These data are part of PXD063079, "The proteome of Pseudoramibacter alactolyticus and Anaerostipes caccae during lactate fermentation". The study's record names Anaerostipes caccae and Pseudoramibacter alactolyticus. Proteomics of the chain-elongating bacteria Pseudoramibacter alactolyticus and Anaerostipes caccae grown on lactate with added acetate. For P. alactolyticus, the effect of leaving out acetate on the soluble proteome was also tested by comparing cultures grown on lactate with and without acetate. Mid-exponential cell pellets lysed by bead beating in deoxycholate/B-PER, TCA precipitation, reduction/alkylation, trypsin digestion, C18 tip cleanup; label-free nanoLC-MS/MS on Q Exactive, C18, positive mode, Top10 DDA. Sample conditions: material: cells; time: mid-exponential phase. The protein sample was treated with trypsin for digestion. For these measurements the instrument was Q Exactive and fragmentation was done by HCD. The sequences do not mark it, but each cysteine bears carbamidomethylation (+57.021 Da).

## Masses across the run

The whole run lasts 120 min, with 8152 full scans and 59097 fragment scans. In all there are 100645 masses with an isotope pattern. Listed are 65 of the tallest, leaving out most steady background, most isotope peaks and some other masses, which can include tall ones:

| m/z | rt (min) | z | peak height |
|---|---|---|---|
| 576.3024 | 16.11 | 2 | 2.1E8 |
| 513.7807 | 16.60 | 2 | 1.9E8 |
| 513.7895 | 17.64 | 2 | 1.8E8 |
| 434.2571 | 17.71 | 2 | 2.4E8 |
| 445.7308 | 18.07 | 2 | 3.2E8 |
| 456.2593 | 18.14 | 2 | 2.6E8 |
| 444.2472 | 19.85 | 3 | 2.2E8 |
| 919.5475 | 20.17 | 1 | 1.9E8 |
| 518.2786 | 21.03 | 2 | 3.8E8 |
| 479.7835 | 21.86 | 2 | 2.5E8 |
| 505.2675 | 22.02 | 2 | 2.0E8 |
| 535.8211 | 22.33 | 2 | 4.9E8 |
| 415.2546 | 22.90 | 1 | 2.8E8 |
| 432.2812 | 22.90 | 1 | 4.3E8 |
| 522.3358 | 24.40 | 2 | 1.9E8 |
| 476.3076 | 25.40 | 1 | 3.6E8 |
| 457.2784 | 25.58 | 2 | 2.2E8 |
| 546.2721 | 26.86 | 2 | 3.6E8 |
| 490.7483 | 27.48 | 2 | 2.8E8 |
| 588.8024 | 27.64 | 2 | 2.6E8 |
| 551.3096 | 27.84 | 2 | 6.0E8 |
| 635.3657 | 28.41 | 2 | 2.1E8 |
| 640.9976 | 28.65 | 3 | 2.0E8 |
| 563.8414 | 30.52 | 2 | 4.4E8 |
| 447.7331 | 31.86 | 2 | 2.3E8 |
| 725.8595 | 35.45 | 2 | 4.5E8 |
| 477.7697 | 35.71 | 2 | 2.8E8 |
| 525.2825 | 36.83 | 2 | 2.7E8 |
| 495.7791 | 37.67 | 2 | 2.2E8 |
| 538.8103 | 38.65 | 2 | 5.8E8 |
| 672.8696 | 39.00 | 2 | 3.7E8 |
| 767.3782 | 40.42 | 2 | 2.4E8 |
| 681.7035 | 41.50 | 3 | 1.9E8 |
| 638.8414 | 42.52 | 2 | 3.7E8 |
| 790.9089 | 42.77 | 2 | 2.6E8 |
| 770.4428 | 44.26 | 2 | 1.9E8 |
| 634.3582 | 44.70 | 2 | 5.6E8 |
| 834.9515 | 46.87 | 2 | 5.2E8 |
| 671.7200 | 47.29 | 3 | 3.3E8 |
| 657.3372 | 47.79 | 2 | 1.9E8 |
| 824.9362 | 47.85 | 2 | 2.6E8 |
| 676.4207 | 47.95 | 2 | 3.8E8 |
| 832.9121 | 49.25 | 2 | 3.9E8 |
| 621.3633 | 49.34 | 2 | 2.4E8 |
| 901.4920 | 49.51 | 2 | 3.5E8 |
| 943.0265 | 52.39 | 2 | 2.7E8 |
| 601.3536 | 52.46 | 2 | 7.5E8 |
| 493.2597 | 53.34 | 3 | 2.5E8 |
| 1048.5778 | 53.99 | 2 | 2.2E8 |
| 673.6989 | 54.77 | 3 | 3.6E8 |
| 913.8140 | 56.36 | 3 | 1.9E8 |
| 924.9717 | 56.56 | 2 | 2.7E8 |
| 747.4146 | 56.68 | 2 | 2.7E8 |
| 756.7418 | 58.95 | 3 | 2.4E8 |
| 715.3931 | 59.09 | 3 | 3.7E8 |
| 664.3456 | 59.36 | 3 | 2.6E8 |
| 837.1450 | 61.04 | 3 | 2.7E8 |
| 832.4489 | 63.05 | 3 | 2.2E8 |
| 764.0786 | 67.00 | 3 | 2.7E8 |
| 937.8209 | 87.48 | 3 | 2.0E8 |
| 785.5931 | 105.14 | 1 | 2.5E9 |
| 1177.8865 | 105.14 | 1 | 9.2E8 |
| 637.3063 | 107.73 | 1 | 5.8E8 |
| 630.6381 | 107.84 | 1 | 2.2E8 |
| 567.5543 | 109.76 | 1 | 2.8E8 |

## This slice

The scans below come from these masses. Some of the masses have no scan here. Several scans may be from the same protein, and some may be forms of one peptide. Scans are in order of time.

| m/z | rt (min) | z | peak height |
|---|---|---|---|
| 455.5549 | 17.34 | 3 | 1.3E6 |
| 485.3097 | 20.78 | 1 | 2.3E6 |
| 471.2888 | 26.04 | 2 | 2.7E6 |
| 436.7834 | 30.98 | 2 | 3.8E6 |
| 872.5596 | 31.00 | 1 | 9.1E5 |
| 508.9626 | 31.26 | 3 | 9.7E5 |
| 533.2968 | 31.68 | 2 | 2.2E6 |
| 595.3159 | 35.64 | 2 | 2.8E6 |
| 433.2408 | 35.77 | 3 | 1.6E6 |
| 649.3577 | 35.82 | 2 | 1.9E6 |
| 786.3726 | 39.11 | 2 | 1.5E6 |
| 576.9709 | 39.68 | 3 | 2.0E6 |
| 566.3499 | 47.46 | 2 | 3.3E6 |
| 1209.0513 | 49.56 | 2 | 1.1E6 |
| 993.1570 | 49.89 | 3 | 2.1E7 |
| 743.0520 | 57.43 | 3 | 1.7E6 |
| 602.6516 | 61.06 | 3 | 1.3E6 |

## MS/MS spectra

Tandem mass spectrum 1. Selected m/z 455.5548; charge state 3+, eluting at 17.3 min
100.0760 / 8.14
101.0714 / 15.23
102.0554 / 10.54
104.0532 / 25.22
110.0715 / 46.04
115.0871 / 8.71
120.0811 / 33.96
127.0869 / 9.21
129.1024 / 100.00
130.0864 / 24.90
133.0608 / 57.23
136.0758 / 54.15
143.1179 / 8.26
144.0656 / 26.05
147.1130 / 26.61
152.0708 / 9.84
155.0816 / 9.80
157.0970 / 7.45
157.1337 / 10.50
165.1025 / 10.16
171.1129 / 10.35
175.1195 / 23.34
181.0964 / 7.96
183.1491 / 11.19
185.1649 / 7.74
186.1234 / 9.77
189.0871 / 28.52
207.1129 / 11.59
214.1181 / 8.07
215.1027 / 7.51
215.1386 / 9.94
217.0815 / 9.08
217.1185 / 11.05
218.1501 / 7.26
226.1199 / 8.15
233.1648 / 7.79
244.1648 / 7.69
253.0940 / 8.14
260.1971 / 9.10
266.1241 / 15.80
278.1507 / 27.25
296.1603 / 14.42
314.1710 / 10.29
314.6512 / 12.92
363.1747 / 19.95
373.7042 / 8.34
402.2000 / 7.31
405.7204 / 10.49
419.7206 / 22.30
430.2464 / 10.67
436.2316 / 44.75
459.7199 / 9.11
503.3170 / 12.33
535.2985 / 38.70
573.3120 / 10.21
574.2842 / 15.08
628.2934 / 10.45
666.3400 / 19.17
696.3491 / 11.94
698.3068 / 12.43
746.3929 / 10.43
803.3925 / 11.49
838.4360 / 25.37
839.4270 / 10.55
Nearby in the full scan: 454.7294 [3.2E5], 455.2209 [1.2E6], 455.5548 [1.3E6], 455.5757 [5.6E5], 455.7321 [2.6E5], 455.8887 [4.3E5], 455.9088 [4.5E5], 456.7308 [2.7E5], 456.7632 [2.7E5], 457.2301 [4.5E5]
Fragment assignments:
ion	m/z
y1+	175.1195
y3+	436.2316
y4+	535.2985
y5+	666.3400
y6+	803.3925
y6++	402.2000
y7++	459.7199
y9++	574.2842
b2+	217.0815
b6+	698.3068
b4-NH3++	215.1027
a2+	189.0871
M immonium	104.0532
H immonium	110.0715
F immonium	120.0811
Candidates, best first:
1. DTTKDHMVFNR via the M+1 peak 99%
From: Glutamine--tRNA ligase (glnS, B0MGP1, Anaerostipes caccae)

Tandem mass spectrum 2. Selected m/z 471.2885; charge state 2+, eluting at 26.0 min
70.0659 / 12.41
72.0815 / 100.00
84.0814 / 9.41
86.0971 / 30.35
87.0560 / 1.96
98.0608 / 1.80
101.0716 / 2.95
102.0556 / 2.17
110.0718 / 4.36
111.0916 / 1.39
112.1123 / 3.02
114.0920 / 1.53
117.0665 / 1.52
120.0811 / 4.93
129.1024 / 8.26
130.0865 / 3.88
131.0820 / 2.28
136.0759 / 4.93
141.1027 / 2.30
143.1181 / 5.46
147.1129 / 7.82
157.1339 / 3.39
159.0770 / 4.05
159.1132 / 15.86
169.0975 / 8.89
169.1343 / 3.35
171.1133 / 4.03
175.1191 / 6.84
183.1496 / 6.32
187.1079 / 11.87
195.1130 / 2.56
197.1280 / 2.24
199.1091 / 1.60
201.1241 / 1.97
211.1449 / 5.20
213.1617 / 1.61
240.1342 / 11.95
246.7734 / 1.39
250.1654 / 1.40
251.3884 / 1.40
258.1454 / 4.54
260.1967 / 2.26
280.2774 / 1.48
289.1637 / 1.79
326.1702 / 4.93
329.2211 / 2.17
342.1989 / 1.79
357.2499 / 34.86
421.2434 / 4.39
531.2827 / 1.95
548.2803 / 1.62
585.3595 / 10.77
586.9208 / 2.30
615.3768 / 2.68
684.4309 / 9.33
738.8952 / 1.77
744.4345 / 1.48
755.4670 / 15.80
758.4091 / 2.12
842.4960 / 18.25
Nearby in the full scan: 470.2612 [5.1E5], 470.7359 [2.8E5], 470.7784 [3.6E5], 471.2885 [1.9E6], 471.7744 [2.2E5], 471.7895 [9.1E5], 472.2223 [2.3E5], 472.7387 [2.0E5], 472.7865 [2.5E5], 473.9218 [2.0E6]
Fragment assignments:
ion	m/z
y1+	147.1129
y2+	260.1967
y3+	357.2499
y5+	585.3595
y6+	684.4309
y7+	755.4670
y8+	842.4960
b2+	187.1079
b3+	258.1454
y1-H2O+	129.1024
y1-NH3+	130.0865
b2-H2O+	169.0975
b3-H2O+	240.1342
a2+	159.1132
int SA-CO	131.0820
int AV-CO	143.1181
int SA	159.0770
int AV	171.1133
int PI-CO	183.1496
int PI	211.1449
int VL	213.1617
int LDP	326.1702
P immonium	70.0659
V immonium	72.0815
K-NH3 immonium	84.0814
L/I immonium	86.0971
Candidates, best first:
1. VSAVLDPIK 99%
From: Glutamine--tRNA ligase (glnS, B0MGP1, Anaerostipes caccae)

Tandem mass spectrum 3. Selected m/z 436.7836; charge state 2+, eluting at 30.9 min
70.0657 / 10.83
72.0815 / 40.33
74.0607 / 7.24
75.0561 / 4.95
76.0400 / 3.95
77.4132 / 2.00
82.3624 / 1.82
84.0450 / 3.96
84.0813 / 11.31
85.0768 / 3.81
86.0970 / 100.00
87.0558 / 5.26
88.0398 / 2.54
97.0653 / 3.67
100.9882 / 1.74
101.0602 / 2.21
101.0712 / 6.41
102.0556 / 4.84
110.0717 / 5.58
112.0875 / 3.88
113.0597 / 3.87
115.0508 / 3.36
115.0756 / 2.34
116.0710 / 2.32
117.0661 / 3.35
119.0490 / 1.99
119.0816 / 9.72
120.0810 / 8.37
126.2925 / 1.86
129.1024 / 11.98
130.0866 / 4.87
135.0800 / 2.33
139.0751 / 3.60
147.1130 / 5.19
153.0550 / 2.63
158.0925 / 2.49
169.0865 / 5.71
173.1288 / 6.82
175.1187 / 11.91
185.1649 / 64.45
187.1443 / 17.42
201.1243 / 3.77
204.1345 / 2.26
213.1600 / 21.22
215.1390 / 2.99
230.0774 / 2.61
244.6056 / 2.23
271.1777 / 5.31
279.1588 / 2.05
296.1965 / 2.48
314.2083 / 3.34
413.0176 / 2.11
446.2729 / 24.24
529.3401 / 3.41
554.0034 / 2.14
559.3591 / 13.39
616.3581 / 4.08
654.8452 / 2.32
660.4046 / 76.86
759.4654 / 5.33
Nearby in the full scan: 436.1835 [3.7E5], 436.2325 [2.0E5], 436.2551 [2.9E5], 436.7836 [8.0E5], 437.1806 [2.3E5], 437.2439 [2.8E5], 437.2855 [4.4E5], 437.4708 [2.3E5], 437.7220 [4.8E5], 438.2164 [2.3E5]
Fragment assignments:
ion	m/z
y1+	175.1187
y4+	446.2729
y5+	559.3591
y6+	660.4046
b2+	213.1600
b3+	314.2083
y1-NH3+	158.0925
y2-NH3+	271.1777
b3-H2O+	296.1965
a2+	185.1649
int VT-CO	173.1288
int TL-CO	187.1443
int VT	201.1243
int TL	215.1390
V immonium	72.0815
T immonium	74.0607
L/I immonium	86.0970
R-NH3 immonium	112.0875
Candidates, best first:
1. LVTLSALR 98%
From: Glutamine--tRNA ligase (glnS, B0MGP1, Anaerostipes caccae)

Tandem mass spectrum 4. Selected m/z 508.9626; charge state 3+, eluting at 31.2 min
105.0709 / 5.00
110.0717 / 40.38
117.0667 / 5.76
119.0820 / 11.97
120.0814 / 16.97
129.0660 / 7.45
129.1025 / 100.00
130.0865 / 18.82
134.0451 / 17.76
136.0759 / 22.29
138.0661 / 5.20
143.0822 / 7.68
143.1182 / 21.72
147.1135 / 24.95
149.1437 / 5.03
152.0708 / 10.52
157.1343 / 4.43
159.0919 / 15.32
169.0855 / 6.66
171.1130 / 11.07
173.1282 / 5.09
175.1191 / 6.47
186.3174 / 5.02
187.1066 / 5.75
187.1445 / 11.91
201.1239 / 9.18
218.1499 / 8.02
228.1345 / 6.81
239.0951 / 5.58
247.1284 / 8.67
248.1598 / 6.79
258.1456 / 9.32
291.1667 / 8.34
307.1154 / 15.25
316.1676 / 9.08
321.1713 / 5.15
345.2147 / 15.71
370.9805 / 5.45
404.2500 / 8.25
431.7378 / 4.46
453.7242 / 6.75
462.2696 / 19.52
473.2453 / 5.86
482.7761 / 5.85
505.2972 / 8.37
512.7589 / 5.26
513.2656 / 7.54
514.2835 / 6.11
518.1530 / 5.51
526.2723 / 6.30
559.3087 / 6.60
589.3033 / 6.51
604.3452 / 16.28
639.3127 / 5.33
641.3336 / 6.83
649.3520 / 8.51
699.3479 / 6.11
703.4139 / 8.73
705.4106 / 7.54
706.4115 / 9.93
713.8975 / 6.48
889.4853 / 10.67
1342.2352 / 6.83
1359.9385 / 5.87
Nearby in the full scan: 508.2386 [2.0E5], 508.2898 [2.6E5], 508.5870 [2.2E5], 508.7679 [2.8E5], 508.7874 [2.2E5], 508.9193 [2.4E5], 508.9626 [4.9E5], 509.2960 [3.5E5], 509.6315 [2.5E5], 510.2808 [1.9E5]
Fragment assignments:
ion	m/z
y1+	147.1135
y2+	218.1499
y4+	462.2696
y6+	604.3452
y7+	703.4139
y8+	889.4853
y12++	649.3520
y1-H2O+	129.1025
y1-NH3+	130.0865
y2-NH3+	201.1239
int APF	316.1676
H immonium	110.0717
F immonium	120.0814
W immonium	159.0919
Candidates, best first:
1. VKGTIHWVAAPFAK 98%
From: Glutamine--tRNA ligase (glnS, B0MGP1, Anaerostipes caccae)

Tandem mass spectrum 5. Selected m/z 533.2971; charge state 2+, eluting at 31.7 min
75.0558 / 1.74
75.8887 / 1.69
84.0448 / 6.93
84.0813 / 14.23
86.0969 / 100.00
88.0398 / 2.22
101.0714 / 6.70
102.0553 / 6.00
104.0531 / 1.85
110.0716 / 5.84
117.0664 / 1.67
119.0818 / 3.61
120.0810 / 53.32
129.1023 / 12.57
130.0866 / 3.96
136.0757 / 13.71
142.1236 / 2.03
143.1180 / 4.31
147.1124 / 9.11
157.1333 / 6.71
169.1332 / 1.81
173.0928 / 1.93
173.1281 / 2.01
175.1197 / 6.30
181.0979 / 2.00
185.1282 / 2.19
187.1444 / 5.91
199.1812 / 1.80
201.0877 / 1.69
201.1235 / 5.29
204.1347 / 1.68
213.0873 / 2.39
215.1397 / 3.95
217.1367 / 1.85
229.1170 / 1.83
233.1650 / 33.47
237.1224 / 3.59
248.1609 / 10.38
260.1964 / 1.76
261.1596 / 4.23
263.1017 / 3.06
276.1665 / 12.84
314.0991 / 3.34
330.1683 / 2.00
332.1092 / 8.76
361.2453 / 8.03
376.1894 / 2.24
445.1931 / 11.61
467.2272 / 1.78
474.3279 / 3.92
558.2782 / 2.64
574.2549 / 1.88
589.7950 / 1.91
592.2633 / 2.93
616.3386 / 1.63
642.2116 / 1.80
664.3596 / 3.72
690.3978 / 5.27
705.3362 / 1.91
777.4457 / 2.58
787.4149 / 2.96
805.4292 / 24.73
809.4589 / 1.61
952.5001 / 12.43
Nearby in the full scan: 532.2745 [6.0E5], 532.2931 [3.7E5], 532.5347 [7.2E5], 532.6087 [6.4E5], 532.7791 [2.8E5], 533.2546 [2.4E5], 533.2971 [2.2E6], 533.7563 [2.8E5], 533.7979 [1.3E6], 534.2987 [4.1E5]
Fragment assignments:
ion	m/z
y1+	147.1124
y2+	248.1609
y3+	361.2453
y4+	474.3279
y6+	690.3978
y7+	805.4292
y8+	952.5001
b2+	261.1596
b3+	376.1894
b5+	592.2633
b6+	705.3362
y1-H2O+	129.1023
y1-NH3+	130.0866
y7-H2O+	787.4149
b5-H2O+	574.2549
a2+	233.1650
int IT-CO	187.1444
int IT	215.1397
int FD	263.1017
int DSE-H2O	314.0991
int SEI	330.1683
int DSE	332.1092
int DSEI	445.1931
E-H2O immonium	84.0448
K-NH3 immonium	84.0813
L/I immonium	86.0969
D immonium	88.0398
E immonium	102.0553
F immonium	120.0810
Candidates, best first:
1. LFDSEIITK 99%
From: Cytidylate kinase-like family protein (ANACAC_00990, B0MBG9, Anaerostipes caccae)

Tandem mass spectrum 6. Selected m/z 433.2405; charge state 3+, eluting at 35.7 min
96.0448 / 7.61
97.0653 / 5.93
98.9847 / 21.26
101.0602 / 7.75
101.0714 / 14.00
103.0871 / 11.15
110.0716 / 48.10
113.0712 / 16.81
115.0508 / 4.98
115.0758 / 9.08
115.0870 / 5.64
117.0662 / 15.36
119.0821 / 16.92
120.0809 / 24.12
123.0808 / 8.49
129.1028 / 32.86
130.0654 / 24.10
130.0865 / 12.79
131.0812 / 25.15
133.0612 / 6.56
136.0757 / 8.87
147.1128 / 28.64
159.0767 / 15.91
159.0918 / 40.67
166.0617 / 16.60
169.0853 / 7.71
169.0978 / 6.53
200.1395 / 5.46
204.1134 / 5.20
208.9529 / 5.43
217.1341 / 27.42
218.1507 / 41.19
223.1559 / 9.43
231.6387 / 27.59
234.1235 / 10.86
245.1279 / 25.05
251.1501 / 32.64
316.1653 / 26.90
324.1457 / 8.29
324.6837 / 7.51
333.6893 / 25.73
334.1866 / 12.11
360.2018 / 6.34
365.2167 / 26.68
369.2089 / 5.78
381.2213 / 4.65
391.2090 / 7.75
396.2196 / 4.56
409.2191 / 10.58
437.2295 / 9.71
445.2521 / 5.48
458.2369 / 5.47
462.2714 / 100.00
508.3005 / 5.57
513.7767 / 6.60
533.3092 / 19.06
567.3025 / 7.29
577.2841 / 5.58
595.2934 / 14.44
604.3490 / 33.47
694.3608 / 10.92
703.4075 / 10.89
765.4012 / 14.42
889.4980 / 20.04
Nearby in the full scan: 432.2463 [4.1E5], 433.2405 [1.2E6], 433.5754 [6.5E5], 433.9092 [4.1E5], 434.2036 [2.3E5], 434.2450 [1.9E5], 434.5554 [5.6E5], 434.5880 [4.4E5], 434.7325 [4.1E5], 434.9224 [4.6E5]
Compared with scan 4, the neutral mass is about 227.17 Da lighter. Shared peaks include scan 4's y1+, y2+, y4+, y6+, y7+ and y8+.
Fragment assignments:
ion	m/z
y1+	147.1128
y2+	218.1507
y3+	365.2167
y4+	462.2714
y4++	231.6387
y5+	533.3092
y6+	604.3490
y7+	703.4075
y8+	889.4980
y8++	445.2521
y9++	513.7767
b2+	159.0767
b4+	409.2191
b5+	595.2934
b6+	694.3608
b7+	765.4012
y1-H2O+	129.1028
y1-NH3+	130.0865
y2-H2O+	200.1395
b4-H2O+	391.2090
b5-H2O+	577.2841
b9-H2O++	458.2369
b11-H2O++	567.3025
a2+	131.0812
a4+	381.2213
int AP	169.0978
int PF-CO	217.1341
int IH-CO	223.1559
int PF	245.1279
int IH	251.1501
int APF	316.1653
int HW	324.1457
int IHW	437.2295
H immonium	110.0716
F immonium	120.0809
W immonium	159.0918
Candidates, best first:
1. GTIHWVAAPFAK 99%
From: Glutamine--tRNA ligase (glnS, B0MGP1, Anaerostipes caccae)

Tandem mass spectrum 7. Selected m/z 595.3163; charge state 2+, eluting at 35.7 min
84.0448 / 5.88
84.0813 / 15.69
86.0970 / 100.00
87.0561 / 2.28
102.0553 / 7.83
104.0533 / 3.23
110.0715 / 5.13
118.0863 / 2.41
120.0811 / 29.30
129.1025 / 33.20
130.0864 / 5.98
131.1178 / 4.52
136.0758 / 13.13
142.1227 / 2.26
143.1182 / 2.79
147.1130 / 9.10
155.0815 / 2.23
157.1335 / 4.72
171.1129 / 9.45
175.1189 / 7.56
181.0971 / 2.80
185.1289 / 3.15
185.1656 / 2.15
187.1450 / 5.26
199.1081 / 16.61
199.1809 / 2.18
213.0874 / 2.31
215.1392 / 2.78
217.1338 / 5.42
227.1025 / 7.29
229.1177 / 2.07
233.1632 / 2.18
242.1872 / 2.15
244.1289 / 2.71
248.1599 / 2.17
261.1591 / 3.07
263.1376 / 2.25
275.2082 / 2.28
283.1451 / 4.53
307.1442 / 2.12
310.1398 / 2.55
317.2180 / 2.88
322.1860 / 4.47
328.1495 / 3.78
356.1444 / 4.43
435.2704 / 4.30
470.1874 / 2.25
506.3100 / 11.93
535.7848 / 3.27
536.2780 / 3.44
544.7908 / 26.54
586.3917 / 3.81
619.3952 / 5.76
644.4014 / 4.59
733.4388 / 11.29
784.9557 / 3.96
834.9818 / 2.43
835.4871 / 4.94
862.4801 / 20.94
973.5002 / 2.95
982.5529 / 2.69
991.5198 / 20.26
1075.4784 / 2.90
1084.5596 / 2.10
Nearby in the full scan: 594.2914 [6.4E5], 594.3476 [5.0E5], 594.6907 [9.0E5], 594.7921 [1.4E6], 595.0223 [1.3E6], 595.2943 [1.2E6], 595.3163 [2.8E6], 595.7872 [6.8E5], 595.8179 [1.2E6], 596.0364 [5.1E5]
Fragment assignments:
ion	m/z
y1+	175.1189
y2+	322.1860
y3+	435.2704
y4+	506.3100
y5+	619.3952
y6+	733.4388
y7+	862.4801
y8+	991.5198
y9++	544.7908
b2+	199.1081
b3+	328.1495
y8-H2O+	973.5002
y9-H2O++	535.7848
y9-NH3++	536.2780
b2-H2O+	181.0971
b3-H2O+	310.1398
a2+	171.1129
int LA-CO	157.1335
int LA	185.1289
int PE	227.1025
int LF-CO	233.1632
int LF	261.1591
int PEE	356.1444
int PEEN	470.1874
E-H2O immonium	84.0448
L/I immonium	86.0970
N immonium	87.0561
E immonium	102.0553
F immonium	120.0811
Candidates, best first:
1. TPEENLALFR 99%
From: Glutamine--tRNA ligase (glnS, B0MGP1, Anaerostipes caccae)

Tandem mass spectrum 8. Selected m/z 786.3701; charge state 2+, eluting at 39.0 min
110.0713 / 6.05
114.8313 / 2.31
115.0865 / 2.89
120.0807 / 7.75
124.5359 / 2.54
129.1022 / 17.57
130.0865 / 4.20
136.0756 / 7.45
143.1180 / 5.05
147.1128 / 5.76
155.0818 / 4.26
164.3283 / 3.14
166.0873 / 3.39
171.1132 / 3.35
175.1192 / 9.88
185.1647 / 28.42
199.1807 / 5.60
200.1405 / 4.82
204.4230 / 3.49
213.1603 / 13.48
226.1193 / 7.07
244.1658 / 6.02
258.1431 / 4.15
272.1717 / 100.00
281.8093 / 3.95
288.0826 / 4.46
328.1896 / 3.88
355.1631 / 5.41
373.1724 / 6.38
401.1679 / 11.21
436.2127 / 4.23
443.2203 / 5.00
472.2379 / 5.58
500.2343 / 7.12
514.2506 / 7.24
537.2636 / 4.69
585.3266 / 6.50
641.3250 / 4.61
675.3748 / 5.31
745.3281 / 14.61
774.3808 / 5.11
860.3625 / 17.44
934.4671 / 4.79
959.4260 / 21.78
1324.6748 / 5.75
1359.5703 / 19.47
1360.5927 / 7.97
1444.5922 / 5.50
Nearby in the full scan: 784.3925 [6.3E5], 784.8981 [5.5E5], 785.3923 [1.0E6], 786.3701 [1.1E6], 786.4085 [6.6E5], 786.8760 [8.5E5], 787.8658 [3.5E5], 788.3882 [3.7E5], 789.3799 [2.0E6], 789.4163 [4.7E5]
Fragment assignments:
ion	m/z
y1+	175.1192
y2+	272.1717
y6+	745.3281
y7+	860.3625
y8+	959.4260
y12+	1359.5703
b2+	213.1603
b3+	328.1896
b4+	443.2203
b5+	500.2343
a2+	185.1647
a5+	472.2379
int GI-CO	143.1180
int GI	171.1132
int DDG	288.0826
int DDGI	401.1679
Candidates, best first:
1. LVDDGIVDGWDDPR 99%
From: Glutamine--tRNA ligase (glnS, B0MGP1, Anaerostipes caccae)

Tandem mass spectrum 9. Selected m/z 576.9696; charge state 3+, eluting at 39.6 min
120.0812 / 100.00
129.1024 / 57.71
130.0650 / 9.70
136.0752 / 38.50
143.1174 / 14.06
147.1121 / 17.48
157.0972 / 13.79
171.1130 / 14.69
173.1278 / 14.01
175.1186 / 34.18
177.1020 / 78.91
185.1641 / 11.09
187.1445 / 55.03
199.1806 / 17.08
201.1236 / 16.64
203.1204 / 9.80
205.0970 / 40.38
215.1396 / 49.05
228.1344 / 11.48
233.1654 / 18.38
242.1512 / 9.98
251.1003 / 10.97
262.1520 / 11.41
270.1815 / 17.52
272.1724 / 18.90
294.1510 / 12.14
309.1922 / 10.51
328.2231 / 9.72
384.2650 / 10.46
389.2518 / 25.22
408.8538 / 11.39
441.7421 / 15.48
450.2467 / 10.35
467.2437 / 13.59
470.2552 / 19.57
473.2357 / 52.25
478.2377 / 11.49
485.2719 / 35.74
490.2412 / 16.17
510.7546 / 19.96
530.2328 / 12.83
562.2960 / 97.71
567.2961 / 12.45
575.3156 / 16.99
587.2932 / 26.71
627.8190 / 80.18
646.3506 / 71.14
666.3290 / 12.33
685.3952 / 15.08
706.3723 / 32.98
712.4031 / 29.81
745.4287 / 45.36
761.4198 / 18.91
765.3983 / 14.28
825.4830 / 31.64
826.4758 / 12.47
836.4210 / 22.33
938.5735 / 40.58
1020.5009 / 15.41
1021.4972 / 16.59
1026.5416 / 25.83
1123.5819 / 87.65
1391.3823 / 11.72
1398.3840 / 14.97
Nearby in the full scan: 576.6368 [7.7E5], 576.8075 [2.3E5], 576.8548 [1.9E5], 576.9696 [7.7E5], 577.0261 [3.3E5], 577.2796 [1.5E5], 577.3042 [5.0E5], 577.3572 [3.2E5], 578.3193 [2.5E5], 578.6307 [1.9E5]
Fragment assignments:
ion	m/z
y1+	175.1186
y3+	389.2518
y5+	575.3156
y6+	646.3506
y7+	745.4287
y8++	441.7421
y9++	470.2552
y10+	1026.5416
y11+	1123.5819
y11++	562.2960
y12++	627.8190
b2+	205.0970
b6-H2O+	587.2932
a2+	177.1020
int GV-CO	129.1024
int LG-CO	143.1174
int GV	157.0972
int LG	171.1130
int IT-CO	187.1445
int IT	215.1396
int VAA	242.1512
int LGV	270.1815
int PSGHV	478.2377
F immonium	120.0812
Candidates, best first:
1. GFLGVMPSGHVAADITR via the M+1 peak 99%
From: Cytidylate kinase-like family protein (ANACAC_00990, B0MBG9, Anaerostipes caccae)

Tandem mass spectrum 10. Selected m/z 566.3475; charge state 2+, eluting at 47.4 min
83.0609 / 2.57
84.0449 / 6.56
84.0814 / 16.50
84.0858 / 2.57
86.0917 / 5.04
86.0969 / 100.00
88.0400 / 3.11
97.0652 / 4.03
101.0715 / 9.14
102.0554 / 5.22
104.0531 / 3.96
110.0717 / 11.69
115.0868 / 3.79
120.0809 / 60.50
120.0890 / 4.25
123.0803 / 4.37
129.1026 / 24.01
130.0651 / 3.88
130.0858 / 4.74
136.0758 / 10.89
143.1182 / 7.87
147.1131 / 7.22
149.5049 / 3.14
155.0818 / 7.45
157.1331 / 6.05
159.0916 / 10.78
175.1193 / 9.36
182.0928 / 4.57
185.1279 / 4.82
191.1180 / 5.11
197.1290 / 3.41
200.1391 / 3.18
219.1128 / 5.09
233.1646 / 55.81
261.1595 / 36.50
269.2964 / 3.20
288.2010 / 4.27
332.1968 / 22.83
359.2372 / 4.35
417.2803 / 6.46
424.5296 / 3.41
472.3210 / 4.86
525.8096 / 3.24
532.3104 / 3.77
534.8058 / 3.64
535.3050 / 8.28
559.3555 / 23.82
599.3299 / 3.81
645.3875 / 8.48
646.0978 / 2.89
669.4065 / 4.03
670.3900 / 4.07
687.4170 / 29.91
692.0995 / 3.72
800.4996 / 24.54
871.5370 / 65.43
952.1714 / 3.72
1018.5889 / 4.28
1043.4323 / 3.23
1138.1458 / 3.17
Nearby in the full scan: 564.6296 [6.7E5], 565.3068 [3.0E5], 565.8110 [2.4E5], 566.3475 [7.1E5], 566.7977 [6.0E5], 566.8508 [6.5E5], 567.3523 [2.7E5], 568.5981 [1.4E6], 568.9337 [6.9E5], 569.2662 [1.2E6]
Fragment assignments:
ion	m/z
y1+	175.1193
y2+	288.2010
y3+	359.2372
y4+	472.3210
y5+	559.3555
y6+	687.4170
y7+	800.4996
y8+	871.5370
y9+	1018.5889
b2+	261.1595
b3+	332.1968
y6-H2O+	669.4065
y6-NH3+	670.3900
a2+	233.1646
int AL-CO	157.1331
int AL	185.1279
int FA-CO	191.1180
int FA	219.1128
Q-NH3 immonium	84.0449
L/I immonium	86.0969
Q immonium	101.0715
F immonium	120.0809
Candidates, best first:
1. LFALQSIAIR 99%
From: Cytidylate kinase-like family protein (ANACAC_00990, B0MBG9, Anaerostipes caccae)

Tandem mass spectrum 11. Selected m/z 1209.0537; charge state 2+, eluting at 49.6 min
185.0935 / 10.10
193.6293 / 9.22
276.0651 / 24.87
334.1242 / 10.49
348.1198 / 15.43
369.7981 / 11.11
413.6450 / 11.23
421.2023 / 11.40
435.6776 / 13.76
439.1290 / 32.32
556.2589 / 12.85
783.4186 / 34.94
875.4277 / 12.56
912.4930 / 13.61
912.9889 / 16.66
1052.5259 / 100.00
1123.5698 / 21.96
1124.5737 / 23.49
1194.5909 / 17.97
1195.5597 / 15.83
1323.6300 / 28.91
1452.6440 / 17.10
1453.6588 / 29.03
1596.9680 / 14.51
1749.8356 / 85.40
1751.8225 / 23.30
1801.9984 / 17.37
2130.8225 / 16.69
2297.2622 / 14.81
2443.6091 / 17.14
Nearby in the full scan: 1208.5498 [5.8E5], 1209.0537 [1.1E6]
Fragment assignments:
ion	m/z
y6+	783.4186
y9+	1052.5259
y10+	1123.5698
y11+	1194.5909
y12+	1323.6300
y16+	1749.8356
y16++	875.4277
b2+	276.0651
b3+	439.1290
int PS	185.0935
int PSLEE	556.2589
y10+ isotope	1124.5737
Candidates, best first:
1. DCYVEPSLEEAAPGDSFQFVR via the M+1 peak 90%
From: Glutamine--tRNA ligase (glnS, B0MGP1, Anaerostipes caccae)

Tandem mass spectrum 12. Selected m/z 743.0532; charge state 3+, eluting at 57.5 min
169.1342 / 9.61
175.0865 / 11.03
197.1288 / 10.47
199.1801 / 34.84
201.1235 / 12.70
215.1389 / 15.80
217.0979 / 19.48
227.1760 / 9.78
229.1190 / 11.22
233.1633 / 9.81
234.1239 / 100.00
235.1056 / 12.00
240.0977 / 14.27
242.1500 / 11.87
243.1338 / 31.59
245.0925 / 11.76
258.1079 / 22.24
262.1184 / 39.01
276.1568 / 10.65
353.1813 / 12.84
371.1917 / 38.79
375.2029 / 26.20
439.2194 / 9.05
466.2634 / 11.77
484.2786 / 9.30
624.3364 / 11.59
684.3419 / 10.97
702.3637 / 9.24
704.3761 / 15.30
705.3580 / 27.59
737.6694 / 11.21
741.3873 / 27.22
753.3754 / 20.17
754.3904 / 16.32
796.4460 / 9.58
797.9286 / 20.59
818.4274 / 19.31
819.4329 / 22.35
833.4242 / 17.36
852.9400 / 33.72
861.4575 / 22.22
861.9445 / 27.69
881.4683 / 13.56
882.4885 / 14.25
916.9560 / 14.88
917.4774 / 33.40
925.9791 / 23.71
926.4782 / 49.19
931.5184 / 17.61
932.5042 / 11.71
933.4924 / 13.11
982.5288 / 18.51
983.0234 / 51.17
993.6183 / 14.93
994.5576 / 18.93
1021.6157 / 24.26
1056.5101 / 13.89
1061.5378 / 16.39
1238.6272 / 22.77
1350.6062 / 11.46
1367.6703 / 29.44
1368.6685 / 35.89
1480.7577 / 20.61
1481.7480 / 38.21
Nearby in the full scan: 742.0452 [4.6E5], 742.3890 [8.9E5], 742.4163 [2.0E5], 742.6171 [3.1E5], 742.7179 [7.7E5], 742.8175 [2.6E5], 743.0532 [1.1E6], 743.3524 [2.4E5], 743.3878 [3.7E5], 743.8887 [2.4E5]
Fragment assignments:
ion	m/z
y2+	276.1568
y3+	439.2194
y5+	624.3364
y6+	753.3754
y7+	881.4683
y8+	994.5576
y10+	1238.6272
y11+	1367.6703
y11++	684.3419
y12+	1480.7577
y14++	861.4575
y15++	925.9791
y16++	982.5288
b2+	262.1184
b3+	375.2029
y14-NH3++	852.9400
y15-H2O++	916.9560
b2-NH3+	245.0925
a2+	234.1239
int IEQ-H2O	353.1813
int IEQ	371.1917
int IEQI	484.2786
y15++ isotope	926.4782
y16++ isotope	983.0234
y11+ isotope	1368.6685
Candidates, best first:
1. NFIEQIIEEDLKEGKYEK via the M+2 peak 98%
From: Glutamine--tRNA ligase (glnS, B0MGP1, Anaerostipes caccae)

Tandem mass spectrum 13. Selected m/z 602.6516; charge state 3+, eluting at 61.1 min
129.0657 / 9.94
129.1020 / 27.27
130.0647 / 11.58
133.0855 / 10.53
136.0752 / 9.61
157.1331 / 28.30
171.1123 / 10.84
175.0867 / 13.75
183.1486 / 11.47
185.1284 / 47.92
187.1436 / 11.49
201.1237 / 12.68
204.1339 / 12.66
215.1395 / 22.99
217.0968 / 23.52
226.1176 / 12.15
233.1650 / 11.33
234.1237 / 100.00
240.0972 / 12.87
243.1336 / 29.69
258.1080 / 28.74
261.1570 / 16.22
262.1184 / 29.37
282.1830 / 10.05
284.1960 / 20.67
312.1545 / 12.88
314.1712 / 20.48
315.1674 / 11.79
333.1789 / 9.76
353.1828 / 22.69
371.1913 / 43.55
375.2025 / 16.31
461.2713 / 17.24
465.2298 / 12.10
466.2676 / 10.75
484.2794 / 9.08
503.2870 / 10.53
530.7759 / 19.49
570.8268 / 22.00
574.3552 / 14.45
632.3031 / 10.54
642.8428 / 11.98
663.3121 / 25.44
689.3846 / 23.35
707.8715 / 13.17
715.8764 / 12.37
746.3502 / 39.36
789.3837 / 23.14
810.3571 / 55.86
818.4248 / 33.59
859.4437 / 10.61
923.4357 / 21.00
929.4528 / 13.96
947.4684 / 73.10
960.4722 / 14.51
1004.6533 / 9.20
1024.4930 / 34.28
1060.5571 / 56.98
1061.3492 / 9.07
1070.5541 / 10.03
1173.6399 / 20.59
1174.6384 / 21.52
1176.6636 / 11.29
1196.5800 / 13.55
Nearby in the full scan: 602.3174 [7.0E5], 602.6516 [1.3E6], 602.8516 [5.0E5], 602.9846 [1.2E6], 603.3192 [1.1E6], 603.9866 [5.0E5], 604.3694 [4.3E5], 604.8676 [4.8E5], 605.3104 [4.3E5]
Fragment assignments:
ion	m/z
y2+	204.1339
y3+	333.1789
y4+	461.2713
y5+	574.3552
y6+	689.3846
y7+	818.4248
y8+	947.4684
y9+	1060.5571
y9++	530.7759
y10+	1173.6399
y12++	715.8764
b2+	262.1184
b3+	375.2025
b5+	632.3031
y1-H2O+	129.1020
y3-H2O+	315.1674
y8-H2O+	929.4528
y8-H2O++	465.2298
y11-NH3++	642.8428
a2+	234.1237
int IEQ-H2O	353.1828
int IEQ	371.1913
int IEQI	484.2794
y10+ isotope	1174.6384
Candidates, best first:
1. NFIEQIIEEDLKEGK via the M+1 peak 99%
From: Glutamine--tRNA ligase (glnS, B0MGP1, Anaerostipes caccae)

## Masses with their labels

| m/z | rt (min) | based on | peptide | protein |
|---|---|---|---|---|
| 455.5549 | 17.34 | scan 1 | DTTKDHMVFNR via the M+1 peak | glnS |
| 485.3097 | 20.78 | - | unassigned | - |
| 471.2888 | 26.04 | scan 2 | VSAVLDPIK | glnS |
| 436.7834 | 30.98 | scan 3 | LVTLSALR | glnS |
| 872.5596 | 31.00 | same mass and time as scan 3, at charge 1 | LVTLSALR | glnS |
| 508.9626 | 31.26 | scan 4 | VKGTIHWVAAPFAK | glnS |
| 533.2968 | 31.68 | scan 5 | LFDSEIITK | Cytidylate kinase-like family protein (B0MBG9) |
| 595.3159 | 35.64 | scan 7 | TPEENLALFR | glnS |
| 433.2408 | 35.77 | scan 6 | GTIHWVAAPFAK | glnS |
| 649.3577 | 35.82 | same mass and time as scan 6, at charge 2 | GTIHWVAAPFAK | glnS |
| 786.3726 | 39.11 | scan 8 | LVDDGIVDGWDDPR | glnS |
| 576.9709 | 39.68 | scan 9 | GFLGVMPSGHVAADITR via the M+1 peak | Cytidylate kinase-like family protein (B0MBG9) |
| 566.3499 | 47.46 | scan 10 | LFALQSIAIR | Cytidylate kinase-like family protein (B0MBG9) |
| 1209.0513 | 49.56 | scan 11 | DCYVEPSLEEAAPGDSFQFVR via the M+1 peak | glnS |
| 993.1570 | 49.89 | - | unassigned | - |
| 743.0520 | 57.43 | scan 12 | NFIEQIIEEDLKEGKYEK via the M+2 peak | glnS |
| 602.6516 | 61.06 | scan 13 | NFIEQIIEEDLKEGK via the M+1 peak | glnS |

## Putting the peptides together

- Scans 1, 2, 3, 4, 6, 7, 8, 11, 12 and 13: 10 peptides of Glutamine--tRNA ligase (glnS, B0MGP1, Anaerostipes caccae). These scans cover residues 8-25, 148-157, 275-296, 341-349, 452-465, 501-521 and 531-541 of its 552 residues.
- Scans 5, 9 and 10: 3 peptides of Cytidylate kinase-like family protein (ANACAC_00990, B0MBG9, Anaerostipes caccae). These scans cover residues 39-47, 70-86 and 95-104 of its 210 residues.